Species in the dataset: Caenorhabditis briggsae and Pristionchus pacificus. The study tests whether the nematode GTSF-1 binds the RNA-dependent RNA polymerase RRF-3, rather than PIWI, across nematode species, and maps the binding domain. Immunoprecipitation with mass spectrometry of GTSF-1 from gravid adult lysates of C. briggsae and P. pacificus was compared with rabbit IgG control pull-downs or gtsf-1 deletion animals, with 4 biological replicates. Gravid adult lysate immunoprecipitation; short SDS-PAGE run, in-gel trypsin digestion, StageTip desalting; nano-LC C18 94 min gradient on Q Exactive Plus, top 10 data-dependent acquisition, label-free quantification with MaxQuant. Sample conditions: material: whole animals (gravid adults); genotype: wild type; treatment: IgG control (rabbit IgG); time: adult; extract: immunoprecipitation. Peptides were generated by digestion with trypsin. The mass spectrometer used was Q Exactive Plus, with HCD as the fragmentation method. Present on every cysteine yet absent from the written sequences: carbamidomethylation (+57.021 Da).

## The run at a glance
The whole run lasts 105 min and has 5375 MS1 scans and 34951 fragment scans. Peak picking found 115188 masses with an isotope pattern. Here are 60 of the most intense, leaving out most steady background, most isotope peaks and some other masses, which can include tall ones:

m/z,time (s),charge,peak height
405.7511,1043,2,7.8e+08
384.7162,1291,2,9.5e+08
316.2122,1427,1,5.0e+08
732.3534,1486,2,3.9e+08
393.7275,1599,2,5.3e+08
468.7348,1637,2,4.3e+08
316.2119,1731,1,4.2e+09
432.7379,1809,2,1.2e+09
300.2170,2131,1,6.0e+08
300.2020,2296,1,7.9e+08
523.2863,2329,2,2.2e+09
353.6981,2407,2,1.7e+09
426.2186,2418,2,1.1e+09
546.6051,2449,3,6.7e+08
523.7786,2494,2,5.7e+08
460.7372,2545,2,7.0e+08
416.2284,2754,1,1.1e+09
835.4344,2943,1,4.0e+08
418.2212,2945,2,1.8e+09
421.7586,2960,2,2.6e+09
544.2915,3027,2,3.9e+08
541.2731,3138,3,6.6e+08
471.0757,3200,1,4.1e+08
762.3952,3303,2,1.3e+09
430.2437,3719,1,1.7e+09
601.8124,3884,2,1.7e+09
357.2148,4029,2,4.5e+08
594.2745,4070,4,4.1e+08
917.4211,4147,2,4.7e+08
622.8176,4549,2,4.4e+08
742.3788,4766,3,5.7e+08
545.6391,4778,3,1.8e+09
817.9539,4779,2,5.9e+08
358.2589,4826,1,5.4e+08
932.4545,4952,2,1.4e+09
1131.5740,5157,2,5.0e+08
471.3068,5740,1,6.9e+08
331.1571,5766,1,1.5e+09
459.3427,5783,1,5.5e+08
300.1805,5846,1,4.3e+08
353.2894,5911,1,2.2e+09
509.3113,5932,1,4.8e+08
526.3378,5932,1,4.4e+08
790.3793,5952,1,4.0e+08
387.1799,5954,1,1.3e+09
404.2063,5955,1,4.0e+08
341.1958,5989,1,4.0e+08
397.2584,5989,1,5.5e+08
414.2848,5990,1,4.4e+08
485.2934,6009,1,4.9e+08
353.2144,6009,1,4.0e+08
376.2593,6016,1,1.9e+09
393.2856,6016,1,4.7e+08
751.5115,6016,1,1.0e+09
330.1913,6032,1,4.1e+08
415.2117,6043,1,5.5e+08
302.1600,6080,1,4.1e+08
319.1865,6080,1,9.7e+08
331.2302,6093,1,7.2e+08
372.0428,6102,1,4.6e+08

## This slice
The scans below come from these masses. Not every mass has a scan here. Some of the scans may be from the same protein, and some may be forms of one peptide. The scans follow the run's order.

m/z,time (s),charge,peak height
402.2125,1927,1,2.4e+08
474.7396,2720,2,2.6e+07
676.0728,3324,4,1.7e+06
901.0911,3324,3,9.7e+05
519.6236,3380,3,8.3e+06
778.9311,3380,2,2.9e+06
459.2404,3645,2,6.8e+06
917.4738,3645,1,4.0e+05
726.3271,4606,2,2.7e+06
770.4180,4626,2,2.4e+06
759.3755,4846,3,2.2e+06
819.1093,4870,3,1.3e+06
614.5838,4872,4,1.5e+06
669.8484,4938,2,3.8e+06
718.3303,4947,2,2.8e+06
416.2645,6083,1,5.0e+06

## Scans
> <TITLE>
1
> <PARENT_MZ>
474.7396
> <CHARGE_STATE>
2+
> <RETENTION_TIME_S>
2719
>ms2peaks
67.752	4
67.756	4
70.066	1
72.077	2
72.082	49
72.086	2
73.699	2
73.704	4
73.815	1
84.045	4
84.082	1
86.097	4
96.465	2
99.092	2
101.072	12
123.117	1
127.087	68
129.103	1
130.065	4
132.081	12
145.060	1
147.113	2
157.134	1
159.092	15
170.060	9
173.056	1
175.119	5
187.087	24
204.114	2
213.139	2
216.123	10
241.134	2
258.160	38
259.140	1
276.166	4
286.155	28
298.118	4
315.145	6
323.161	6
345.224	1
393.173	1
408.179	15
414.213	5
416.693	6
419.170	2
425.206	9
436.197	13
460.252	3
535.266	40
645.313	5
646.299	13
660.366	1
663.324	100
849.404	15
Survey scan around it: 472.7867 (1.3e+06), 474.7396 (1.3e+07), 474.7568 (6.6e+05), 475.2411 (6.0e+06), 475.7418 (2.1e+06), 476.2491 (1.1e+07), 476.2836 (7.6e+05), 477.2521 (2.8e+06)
Assigned peaks: {"y1 +R": 175.12, "y2 +T": 276.17, "y3 +C": 436.20, "y4 +V": 535.27, "y5 +Q": 663.32, "y6 +W": 849.40, "y6^2": 425.21, "b2 +VW": 286.16, "b3 +Q": 414.21, "y2-17": 259.14, "y3-17": 419.17, "y5-18": 645.31, "y5-17": 646.30, "y5-18^2": 323.16, "y6-17^2": 416.69, "a2": 258.16, "int. WQ": 315.15, "imm V": 72.08, "imm Q-17": 84.05, "imm Q": 101.07, "imm W": 159.09}
ID: VWQVCTR [almost certain, 99%]

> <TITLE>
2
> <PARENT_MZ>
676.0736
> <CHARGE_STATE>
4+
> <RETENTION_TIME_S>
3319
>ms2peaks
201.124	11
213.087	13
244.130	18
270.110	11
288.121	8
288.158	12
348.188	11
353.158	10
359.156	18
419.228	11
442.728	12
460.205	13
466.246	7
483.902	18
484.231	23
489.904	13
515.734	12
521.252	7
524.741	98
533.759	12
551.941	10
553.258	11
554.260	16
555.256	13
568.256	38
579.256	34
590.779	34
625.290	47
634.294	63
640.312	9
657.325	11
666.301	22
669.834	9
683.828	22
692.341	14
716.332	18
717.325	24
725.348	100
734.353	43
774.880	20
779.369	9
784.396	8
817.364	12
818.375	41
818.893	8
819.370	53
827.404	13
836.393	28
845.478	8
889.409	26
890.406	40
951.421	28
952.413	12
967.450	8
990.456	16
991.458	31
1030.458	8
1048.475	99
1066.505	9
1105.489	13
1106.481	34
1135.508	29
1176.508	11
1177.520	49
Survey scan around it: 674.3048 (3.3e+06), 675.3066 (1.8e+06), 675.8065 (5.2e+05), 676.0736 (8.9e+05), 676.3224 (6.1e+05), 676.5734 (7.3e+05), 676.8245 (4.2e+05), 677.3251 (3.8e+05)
Assigned peaks: {"y4": 348.19, "y5 +A": 419.23, "y6 +C": 579.26, "y7 +L": 692.34, "y8 +S": 779.37, "y9 +G": 836.39, "y10 +D": 951.42, "y11 +P": 1048.48, "y11^2": 524.74, "y12 +S": 1135.51, "y12^2": 568.26, "b3 +TNH": 353.16, "b4 +I": 466.25, "b9": 967.45, "b10 +V": 1066.51, "b10^2": 533.76, "b11^2 +N": 590.78, "b12^2 +S": 634.29, "b13^2 +V": 683.83, "b14^2 +T": 734.35, "b14^3": 489.90, "b16^2 +VS": 827.40, "b16^3": 551.94, "y3-17": 244.13, "y9-17": 819.37, "y11-18": 1030.46, "y11-18^2": 515.73, "b12-18^2": 625.29, "b14-18^2": 725.35, "b15-18^2": 774.88, "b16-17^2": 818.89, "int. VT": 201.12, "int. PD": 213.09, "int. PDG": 270.11, "int. SVT": 288.16}
ID: TNHIGHSGYVNSVTVSPDGSLCASGGK [almost certain, 99%]

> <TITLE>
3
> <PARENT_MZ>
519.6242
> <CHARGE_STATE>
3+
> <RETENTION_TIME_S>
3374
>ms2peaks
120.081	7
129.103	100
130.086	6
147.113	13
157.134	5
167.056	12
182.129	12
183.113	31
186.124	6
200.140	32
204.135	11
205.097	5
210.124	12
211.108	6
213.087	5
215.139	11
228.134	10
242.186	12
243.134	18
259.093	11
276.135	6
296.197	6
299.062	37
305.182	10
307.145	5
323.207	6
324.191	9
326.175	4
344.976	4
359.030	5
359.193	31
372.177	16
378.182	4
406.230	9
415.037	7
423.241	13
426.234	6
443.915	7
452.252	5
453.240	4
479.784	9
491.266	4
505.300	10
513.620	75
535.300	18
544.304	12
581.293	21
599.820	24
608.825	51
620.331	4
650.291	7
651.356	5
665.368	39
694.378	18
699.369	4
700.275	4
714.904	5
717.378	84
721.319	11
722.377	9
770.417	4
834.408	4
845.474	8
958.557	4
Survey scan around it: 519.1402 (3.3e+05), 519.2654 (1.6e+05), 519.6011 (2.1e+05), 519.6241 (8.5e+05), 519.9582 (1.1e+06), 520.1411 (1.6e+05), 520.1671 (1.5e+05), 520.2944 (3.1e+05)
Assigned peaks: {"y1 +K": 147.11, "y2 +G": 204.14, "y3 +T": 305.18, "y4 +T": 406.23, "y5 +V": 505.30, "y6 +D": 620.33, "y7 +P": 717.38, "y7^2": 359.19, "y8 +K": 845.47, "y8^2": 423.24, "y9 +L": 958.56, "y9^2": 479.78, "y10^2 +E": 544.30, "y11^2 +E": 608.83, "y12^2 +I": 665.37, "y12^3": 443.92, "y13^2 +V": 714.90, "b2 +QV": 228.13, "y1-18": 129.10, "y1-17": 130.09, "y2-18": 186.12, "y7-18": 699.37, "y10-18^2": 535.30, "y11-18^2": 599.82, "b2-18": 210.12, "b2-17": 211.11, "b3-18": 323.21, "b3-17": 324.19, "b4-18": 452.25, "b4-17": 453.24, "b5-18": 581.29, "b6-18": 694.38, "a2": 200.14, "precursor-18^3": 513.62, "int. PD": 213.09, "int. IE-28": 215.14, "int. LK": 242.19, "int. IE": 243.13, "int. EE": 259.09, "int. IEE": 372.18}
ID: QVIEELKPDVTTGK [almost certain, 99%]

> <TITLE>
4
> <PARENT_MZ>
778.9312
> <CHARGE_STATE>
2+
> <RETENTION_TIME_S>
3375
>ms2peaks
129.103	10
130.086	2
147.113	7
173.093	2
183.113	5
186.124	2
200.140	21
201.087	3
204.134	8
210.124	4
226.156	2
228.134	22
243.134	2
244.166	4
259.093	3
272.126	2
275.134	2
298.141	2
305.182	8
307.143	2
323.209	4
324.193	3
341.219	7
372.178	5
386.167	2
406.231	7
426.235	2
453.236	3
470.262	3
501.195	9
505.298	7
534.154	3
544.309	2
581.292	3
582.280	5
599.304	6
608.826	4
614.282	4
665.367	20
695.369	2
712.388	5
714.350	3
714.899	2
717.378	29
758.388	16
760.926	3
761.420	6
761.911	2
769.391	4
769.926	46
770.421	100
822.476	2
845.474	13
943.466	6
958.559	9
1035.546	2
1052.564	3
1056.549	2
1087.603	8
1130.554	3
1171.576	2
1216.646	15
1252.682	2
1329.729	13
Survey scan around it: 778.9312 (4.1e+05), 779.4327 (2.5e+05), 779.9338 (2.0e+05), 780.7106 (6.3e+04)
The same neutral mass as scan 3, at another charge and at about the same time. Shared peaks include that scan's y5, y7, y8, y9, y10^2, y11^2, y12^2 and y13^2.
Assigned peaks: {"y1 +K": 147.11, "y2 +G": 204.13, "y3 +T": 305.18, "y4 +T": 406.23, "y5 +V": 505.30, "y7 +PD": 717.38, "y8 +K": 845.47, "y9 +L": 958.56, "y10 +E": 1087.60, "y10^2": 544.31, "y11 +E": 1216.65, "y11^2": 608.83, "y12 +I": 1329.73, "y12^2": 665.37, "y13^2 +V": 714.90, "b2 +QV": 228.13, "b3 +I": 341.22, "b4 +E": 470.26, "b5 +E": 599.30, "b6 +L": 712.39, "b9 +KPD": 1052.56, "b11 +VT": 1252.68, "y1-18": 129.10, "y1-17": 130.09, "y2-18": 186.12, "b2-18": 210.12, "b3-18": 323.21, "b3-17": 324.19, "b4-17": 453.24, "b5-18": 581.29, "b5-17": 582.28, "b6-17": 695.37, "b7-18": 822.48, "b9-17": 1035.55, "a2": 200.14, "precursor-18^2": 769.93, "precursor-17^2": 770.42, "int. KP": 226.16, "int. IE": 243.13, "int. EE": 259.09, "int. IEE": 372.18}
ID: QVIEELKPDVTTGK [almost certain, 99%]

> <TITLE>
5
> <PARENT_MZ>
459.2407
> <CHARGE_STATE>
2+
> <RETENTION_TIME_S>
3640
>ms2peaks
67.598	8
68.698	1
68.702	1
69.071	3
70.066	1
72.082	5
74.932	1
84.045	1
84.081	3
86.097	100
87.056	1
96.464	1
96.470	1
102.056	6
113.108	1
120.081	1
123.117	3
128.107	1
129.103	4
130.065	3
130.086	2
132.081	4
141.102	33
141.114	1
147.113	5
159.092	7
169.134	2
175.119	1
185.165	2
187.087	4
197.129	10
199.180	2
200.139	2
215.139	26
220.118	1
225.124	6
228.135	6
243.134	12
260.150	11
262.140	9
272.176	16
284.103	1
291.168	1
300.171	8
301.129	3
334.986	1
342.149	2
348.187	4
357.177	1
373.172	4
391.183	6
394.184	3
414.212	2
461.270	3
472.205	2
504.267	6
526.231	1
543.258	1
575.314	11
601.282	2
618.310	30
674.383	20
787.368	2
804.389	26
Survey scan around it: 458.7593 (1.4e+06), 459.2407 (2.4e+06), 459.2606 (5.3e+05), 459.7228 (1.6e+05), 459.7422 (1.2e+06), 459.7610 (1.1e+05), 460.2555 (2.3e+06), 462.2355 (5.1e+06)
Assigned peaks: {"y1 +K": 147.11, "y2 +D": 262.14, "y3 +E": 391.18, "y4 +L": 504.27, "y5 +N": 618.31, "y6 +W": 804.39, "b2 +IW": 300.17, "b3 +N": 414.21, "y1-18": 129.10, "y1-17": 130.09, "y3-18": 373.17, "y5-17": 601.28, "y6-17": 787.37, "y6-17^2": 394.18, "a2": 272.18, "int. NL-28": 200.14, "int. LE-28": 215.14, "int. LE-18": 225.12, "int. NL": 228.14, "int. LE": 243.13, "int. WN": 301.13, "int. NLE": 357.18, "int. NLED": 472.21, "int. WNLE": 543.26, "imm E-18": 84.05, "imm K-17": 84.08, "imm L/I": 86.10, "imm N": 87.06, "imm E": 102.06, "imm W": 159.09}
ID: IWNLEDK [almost certain, 99%]

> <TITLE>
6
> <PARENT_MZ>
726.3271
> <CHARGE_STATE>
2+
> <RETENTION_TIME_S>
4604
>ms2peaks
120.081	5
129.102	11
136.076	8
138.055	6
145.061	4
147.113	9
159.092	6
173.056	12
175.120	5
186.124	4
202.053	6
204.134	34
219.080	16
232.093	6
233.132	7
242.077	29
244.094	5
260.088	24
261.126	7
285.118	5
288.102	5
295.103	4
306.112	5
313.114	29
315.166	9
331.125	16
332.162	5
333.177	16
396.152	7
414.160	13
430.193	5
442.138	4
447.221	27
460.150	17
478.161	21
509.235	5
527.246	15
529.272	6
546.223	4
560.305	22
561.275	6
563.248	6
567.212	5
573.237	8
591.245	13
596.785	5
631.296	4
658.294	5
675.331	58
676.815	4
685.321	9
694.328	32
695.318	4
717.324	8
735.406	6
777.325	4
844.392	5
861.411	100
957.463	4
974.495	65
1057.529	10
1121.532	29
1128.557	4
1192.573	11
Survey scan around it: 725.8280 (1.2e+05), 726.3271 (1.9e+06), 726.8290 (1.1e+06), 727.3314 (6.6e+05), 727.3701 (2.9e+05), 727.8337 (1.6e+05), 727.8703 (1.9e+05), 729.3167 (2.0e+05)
Assigned peaks: {"y1 +K": 147.11, "y2 +G": 204.13, "y3 +E": 333.18, "y4 +N": 447.22, "y5 +L": 560.31, "y6 +D": 675.33, "y7 +W": 861.41, "y8 +L": 974.50, "y9 +M(+15.99)": 1121.53, "y9^2": 561.28, "y10 +A": 1192.57, "y10^2": 596.79, "b2 +DG": 173.06, "b3 +S": 260.09, "b4 +A": 331.13, "b5 +M(+15.99)": 478.16, "b6 +L": 591.25, "b7 +W": 777.33, "y1-18": 129.10, "y2-18": 186.12, "y3-18": 315.17, "y4-17": 430.19, "y7-17": 844.39, "y8-17": 957.46, "y9-64": 1057.53, "y9-64^2": 529.27, "y11-18^2": 631.30, "b3-18": 242.08, "b4-18": 313.11, "b5-64": 414.16, "b5-18": 460.15, "b6-64": 527.25, "b6-18": 573.24, "a2": 145.06, "a3": 232.09, "a6": 563.25, "precursor-64^2": 694.33, "precursor-18^2": 717.32, "int. AM(+15.99)": 219.08, "int. M(+15.99)L-28": 233.13, "int. NE": 244.09, "int. M(+15.99)L": 261.13, "int. SAM(+15.99)-18": 288.10, "int. SAM(+15.99)": 306.11, "int. AM(+15.99)L": 332.16, "imm W": 159.09}
ID: DGSAM(+15.99)LWDLNEGK [almost certain, 99%]

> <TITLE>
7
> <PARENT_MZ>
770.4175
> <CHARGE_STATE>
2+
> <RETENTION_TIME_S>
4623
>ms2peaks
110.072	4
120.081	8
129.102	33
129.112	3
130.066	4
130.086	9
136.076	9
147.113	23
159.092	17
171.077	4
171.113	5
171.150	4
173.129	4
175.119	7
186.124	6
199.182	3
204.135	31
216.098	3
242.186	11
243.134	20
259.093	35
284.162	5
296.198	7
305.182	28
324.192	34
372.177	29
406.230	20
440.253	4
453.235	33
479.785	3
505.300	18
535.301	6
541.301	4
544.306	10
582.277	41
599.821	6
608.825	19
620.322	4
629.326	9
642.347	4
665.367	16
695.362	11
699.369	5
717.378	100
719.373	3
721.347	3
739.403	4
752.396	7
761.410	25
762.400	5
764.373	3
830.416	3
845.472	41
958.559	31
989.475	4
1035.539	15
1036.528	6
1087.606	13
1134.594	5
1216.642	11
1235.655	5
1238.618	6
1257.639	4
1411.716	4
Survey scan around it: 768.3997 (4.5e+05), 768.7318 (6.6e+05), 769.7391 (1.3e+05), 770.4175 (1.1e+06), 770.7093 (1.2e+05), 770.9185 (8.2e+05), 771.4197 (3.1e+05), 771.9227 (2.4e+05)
Compared with scan 4, the neutral mass is about 17.03 Da lighter. Recurring here: scan 4's y7, y8, y9, y10, y10^2, y11, y11^2 and y12^2. Shifted by that mass: that scan's b3 to 324.19, b4 to 453.24, b5 to 582.28, b6 to 695.36, b9 to 1035.54.
Assigned peaks: {"y1 +K": 147.11, "y2 +G": 204.14, "y3 +T": 305.18, "y4 +T": 406.23, "y5 +V": 505.30, "y6 +D": 620.32, "y7 +P": 717.38, "y8 +K": 845.47, "y9 +L": 958.56, "y9^2": 479.79, "y10 +E": 1087.61, "y10^2": 544.31, "y11 +E": 1216.64, "y11^2": 608.83, "y12^2 +I": 665.37, "b3 +(-17.03)-QVI": 324.19, "b4 +E": 453.24, "b5 +E": 582.28, "b6 +L": 695.36, "b9 +KPD": 1035.54, "b11 +VT": 1235.66, "y1-18": 129.10, "y1-17": 130.09, "y2-18": 186.12, "y7-18": 699.37, "y10-18^2": 535.30, "y11-18^2": 599.82, "a3": 296.20, "precursor-18^2": 761.41, "int. LK": 242.19, "int. IE": 243.13, "int. EE": 259.09, "int. IEE": 372.18, "int. KPDV": 440.25}
ID: (-17.03)-QVIEELKPDVTTGK [almost certain, 99%]

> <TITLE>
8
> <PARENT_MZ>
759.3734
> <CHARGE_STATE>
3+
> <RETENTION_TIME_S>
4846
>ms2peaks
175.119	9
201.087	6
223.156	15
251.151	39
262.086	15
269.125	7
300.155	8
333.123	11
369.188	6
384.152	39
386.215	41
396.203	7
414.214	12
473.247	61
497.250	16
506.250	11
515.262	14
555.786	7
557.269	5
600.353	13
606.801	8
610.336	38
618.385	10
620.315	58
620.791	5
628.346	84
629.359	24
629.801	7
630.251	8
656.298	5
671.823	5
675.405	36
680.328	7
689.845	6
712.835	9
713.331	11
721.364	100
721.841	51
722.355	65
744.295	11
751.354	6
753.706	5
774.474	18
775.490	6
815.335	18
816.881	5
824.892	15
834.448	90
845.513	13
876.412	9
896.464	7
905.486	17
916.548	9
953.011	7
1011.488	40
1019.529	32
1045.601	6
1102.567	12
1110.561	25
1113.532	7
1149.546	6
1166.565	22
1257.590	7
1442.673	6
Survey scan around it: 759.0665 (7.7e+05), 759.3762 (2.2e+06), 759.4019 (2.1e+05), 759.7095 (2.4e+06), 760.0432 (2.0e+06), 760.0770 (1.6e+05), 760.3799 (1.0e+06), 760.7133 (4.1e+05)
Assigned peaks: {"y1 +R": 175.12, "y3 +PN": 386.22, "y4 +S": 473.25, "y5 +F": 620.32, "y6 +T": 721.36, "y7 +L": 834.45, "y8 +A": 905.49, "y9 +N": 1019.53, "y10 +M(+15.99)": 1166.57, "y15^2": 824.89, "b2 +HL": 251.15, "b3 +Y": 414.21, "b4 +T": 515.26, "b5 +L": 628.35, "b8 +PGN": 896.46, "b9 +D": 1011.49, "b9^2": 506.25, "b10 +V": 1110.56, "b10^2": 555.79, "b11 +M(+15.99)": 1257.59, "b13 +NA": 1442.67, "b13^2": 721.84, "y3-17": 369.19, "y10-64": 1102.57, "y10-17": 1149.55, "b3-18": 396.20, "b4-18": 497.25, "b5-18": 610.34, "b11-17^2": 620.79, "b13-18^2": 712.84, "b13-17^2": 713.33, "a2": 223.16, "a5": 600.35, "precursor-17^3": 753.71, "int. M(+15.99)N": 262.09, "int. PGN": 269.13, "int. M(+15.99)NA": 333.12, "int. PGND": 384.15}
ID: HLYTLPGNDVM(+15.99)NALTFSPNR [almost certain, 99%]

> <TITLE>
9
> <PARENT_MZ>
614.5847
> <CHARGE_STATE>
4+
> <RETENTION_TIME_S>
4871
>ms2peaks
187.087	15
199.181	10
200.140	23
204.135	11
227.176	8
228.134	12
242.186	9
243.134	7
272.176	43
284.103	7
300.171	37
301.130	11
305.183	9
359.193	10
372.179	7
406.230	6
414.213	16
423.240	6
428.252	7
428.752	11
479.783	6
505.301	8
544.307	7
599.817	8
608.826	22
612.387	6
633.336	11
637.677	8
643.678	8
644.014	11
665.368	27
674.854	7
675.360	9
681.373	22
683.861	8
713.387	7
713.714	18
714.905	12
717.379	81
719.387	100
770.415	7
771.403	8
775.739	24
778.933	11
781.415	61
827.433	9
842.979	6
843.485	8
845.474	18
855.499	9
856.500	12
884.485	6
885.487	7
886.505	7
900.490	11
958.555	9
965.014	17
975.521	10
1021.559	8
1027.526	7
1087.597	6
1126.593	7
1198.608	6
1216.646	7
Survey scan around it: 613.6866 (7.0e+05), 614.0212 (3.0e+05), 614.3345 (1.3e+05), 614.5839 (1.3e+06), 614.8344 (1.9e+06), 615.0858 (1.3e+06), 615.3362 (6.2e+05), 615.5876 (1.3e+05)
Relative to scan 3, this peptide measures about 898.46 Da heavier. Shared peaks include scan 3's y8, y8^2, y9, y9^2, y10^2, y11^2, y12^2 and y13^2. Moved by the same mass: scan 3's b2 to 1126.59 (b9 here).
Assigned peaks: {"y2 +GK": 204.14, "y3 +T": 305.18, "y4 +T": 406.23, "y5 +V": 505.30, "y7 +PD": 717.38, "y7^2": 359.19, "y8 +K": 845.47, "y8^2": 423.24, "y9 +L": 958.56, "y9^2": 479.78, "y10 +E": 1087.60, "y10^2": 544.31, "y11 +E": 1216.65, "y11^2": 608.83, "y12^2 +I": 665.37, "y13^2 +V": 714.91, "y14^2 +Q": 778.93, "y15^2 +K": 842.98, "y16^2 +D": 900.49, "y17^2 +E": 965.01, "y17^3": 643.68, "y18^2 +L": 1021.56, "y18^3": 681.37, "y19^3 +N": 719.39, "y20^3 +W": 781.42, "b2 +IW": 300.17, "b3 +N": 414.21, "b8": 1027.53, "b9 +V": 1126.59, "y11-18^2": 599.82, "a2": 272.18, "int. NL-28": 200.14, "int. NL": 228.13, "int. LK": 242.19, "int. LE": 243.13, "int. WN": 301.13, "int. IEE": 372.18, "y17^3+i": 644.01, "y15^2+i": 843.49}
ID: IWNLEDKQVIEELKPDVTTGK [almost certain, 99%]

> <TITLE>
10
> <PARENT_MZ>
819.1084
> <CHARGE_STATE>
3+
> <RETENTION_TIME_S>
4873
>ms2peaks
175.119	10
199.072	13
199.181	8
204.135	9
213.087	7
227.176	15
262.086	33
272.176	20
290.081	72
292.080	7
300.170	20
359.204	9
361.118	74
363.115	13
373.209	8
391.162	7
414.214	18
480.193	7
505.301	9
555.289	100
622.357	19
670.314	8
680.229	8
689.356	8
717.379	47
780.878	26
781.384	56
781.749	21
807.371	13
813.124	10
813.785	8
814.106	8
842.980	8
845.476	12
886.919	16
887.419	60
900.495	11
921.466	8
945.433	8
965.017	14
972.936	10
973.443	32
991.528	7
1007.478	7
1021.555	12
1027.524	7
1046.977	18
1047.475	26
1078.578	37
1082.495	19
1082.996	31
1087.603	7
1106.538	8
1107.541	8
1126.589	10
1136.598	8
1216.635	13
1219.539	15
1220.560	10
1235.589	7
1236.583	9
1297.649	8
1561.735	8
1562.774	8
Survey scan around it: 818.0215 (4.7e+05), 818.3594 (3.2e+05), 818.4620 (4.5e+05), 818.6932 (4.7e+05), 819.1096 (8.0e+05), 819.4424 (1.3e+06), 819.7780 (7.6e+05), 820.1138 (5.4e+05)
Same neutral mass as scan 9, at another charge and at about the same time. Recurring here: scan 9's y7, y8, y10, y11, y15^2, y16^2, y17^2 and y18^2.
Assigned peaks: {"y2 +GK": 204.14, "y5 +VTT": 505.30, "y7 +PD": 717.38, "y8 +K": 845.48, "y10 +EL": 1087.60, "y11 +E": 1216.64, "y15^2": 842.98, "y16^2 +D": 900.50, "y17^2 +E": 965.02, "y18^2 +L": 1021.56, "y19^2 +N": 1078.58, "b2 +IW": 300.17, "b3 +N": 414.21, "b8": 1027.52, "b9 +V": 1126.59, "b9-17^2": 555.29, "a2": 272.18}
ID: IWNLEDKQVIEELKPDVTTGK [almost certain, 99%]
Apparently also in the isolation window: CEAFGDPDPEVEWLHDPGPER, 3+, precursor 818.02. Ions: y1 175.12, b2 290.08, b3 361.12, y6 670.31, y7 807.37, y9 1106.54, y10 1235.59

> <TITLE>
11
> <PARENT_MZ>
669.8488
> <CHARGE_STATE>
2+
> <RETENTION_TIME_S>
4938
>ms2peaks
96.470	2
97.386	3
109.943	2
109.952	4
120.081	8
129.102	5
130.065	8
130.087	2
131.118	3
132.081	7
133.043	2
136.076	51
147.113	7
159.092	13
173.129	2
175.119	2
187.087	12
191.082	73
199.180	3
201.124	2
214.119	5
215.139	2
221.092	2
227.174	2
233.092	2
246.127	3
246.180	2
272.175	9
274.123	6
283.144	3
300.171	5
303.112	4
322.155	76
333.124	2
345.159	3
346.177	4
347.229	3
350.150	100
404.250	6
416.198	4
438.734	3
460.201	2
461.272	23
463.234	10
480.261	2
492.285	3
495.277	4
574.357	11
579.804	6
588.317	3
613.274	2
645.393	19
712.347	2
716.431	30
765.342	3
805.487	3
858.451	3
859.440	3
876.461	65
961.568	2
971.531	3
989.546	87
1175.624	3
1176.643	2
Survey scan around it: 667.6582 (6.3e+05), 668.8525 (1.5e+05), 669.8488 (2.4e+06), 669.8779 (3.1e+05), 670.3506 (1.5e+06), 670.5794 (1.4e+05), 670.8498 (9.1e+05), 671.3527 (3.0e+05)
Assigned peaks: {"y1 +K": 147.11, "y2 +V": 246.18, "y3 +T": 347.23, "y4 +G": 404.25, "y5 +G": 461.27, "y6 +I": 574.36, "y7 +A": 645.39, "y8 +A": 716.43, "y9 +C": 876.46, "y9^2": 438.73, "y10 +L": 989.55, "y10^2": 495.28, "y11 +W": 1175.62, "y11^2": 588.32, "b2 +YW": 350.15, "b3 +L": 463.23, "b6 +CAA": 765.34, "y1-18": 129.10, "y1-17": 130.09, "y9-18": 858.45, "y9-17": 859.44, "y10-18": 971.53, "y11-17^2": 579.80, "a2": 322.16, "int. TV-28": 173.13, "int. TV": 201.12, "int. LC-28": 246.13, "int. WL-28": 272.18, "int. LC": 274.12, "int. WL": 300.17, "int. CAA": 303.11, "int. LCA": 345.16, "int. LCAA": 416.20, "int. WLC": 460.20, "imm C(cam)": 133.04, "imm Y": 136.08, "imm W": 159.09}
ID: YWLCAAIGGTVK [almost certain, 99%]

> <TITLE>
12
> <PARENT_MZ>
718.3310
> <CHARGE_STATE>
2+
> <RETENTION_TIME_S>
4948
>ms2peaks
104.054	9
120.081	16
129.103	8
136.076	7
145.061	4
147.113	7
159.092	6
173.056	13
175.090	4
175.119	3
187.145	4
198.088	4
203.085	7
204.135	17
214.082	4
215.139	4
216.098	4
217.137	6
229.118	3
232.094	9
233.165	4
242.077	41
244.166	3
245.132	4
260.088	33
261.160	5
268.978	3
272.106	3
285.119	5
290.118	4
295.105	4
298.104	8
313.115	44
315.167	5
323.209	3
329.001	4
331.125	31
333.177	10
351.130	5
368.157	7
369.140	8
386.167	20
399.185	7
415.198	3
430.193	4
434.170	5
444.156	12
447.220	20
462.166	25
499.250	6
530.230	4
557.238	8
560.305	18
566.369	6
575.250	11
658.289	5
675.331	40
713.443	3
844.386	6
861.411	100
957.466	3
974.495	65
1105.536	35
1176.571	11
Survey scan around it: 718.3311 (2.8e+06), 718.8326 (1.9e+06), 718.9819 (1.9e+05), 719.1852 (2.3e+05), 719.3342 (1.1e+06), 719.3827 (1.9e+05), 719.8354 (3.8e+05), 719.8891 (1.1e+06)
Relative to scan 6, the neutral mass is about 15.99 Da lighter. Recurring here: scan 6's y1, y2, y3, y4, y5, y6, y7 and y8. Shifted by that mass: scan 6's b5 to 462.17, b6 to 575.25, y9 to 1105.54, y10 to 1176.57.
Assigned peaks: {"y1 +K": 147.11, "y2 +G": 204.14, "y3 +E": 333.18, "y4 +N": 447.22, "y5 +L": 560.31, "y6 +D": 675.33, "y7 +W": 861.41, "y8 +L": 974.50, "y9 +M": 1105.54, "y10 +A": 1176.57, "b2 +DG": 173.06, "b3 +S": 260.09, "b4 +A": 331.13, "b5 +M": 462.17, "b6 +L": 575.25, "y1-18": 129.10, "y3-18": 315.17, "y4-17": 430.19, "y7-17": 844.39, "y8-17": 957.47, "b3-18": 242.08, "b4-18": 313.12, "b5-18": 444.16, "b6-18": 557.24, "a2": 145.06, "a3": 232.09, "a5": 434.17, "int. AM-28": 175.09, "int. GSA-18": 198.09, "int. AM": 203.09, "int. GSA": 216.10, "int. ML-28": 217.14, "int. DL": 229.12, "int. ML": 245.13, "int. SAM-18": 272.11, "int. SAM": 290.12, "int. LWD": 415.20, "imm M": 104.05, "imm W": 159.09}
ID: DGSAMLWDLNEGK [almost certain, 99%]

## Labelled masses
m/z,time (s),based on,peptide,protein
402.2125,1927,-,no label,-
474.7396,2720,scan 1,VWQVCTR,Small ribosomal subunit protein RACK1 (A0A8R1Y7N3)
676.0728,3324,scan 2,TNHIGHSGYVNSVTVSPDGSLCASGGK,Small ribosomal subunit protein RACK1 (A0A8R1Y7N3)
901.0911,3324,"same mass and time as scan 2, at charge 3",TNHIGHSGYVNSVTVSPDGSLCASGGK,Small ribosomal subunit protein RACK1 (A0A8R1Y7N3)
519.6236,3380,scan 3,QVIEELKPDVTTGK,Small ribosomal subunit protein RACK1 (A0A8R1Y7N3)
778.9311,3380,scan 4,QVIEELKPDVTTGK,Small ribosomal subunit protein RACK1 (A0A8R1Y7N3)
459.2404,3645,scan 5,IWNLEDK,Small ribosomal subunit protein RACK1 (A0A8R1Y7N3)
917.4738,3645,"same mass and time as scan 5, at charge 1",IWNLEDK,Small ribosomal subunit protein RACK1 (A0A8R1Y7N3)
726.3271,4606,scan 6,DGSAM(+15.99)LWDLNEGK,Small ribosomal subunit protein RACK1 (A0A8R1Y7N3)
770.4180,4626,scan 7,(-17.03)-QVIEELKPDVTTGK,Small ribosomal subunit protein RACK1 (A0A8R1Y7N3)
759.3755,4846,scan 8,HLYTLPGNDVM(+15.99)NALTFSPNR,Small ribosomal subunit protein RACK1 (A0A8R1Y7N3)
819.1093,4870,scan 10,IWNLEDKQVIEELKPDVTTGK,Small ribosomal subunit protein RACK1 (A0A8R1Y7N3)
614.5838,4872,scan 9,IWNLEDKQVIEELKPDVTTGK,Small ribosomal subunit protein RACK1 (A0A8R1Y7N3)
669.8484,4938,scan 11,YWLCAAIGGTVK,Small ribosomal subunit protein RACK1 (A0A8R1Y7N3)
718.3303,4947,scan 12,DGSAMLWDLNEGK,Small ribosomal subunit protein RACK1 (A0A8R1Y7N3)
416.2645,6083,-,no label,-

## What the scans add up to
- Scans 1, 2, 3, 4, 5, 6, 7, 8, 9, 10, 11 and 12: 8 peptides of Small ribosomal subunit protein RACK1 (WBGene00096829, A0A8R1Y7N3, Pristionchus pacificus). These scans cover residues 192-284 and 314-320 of its 322 residues.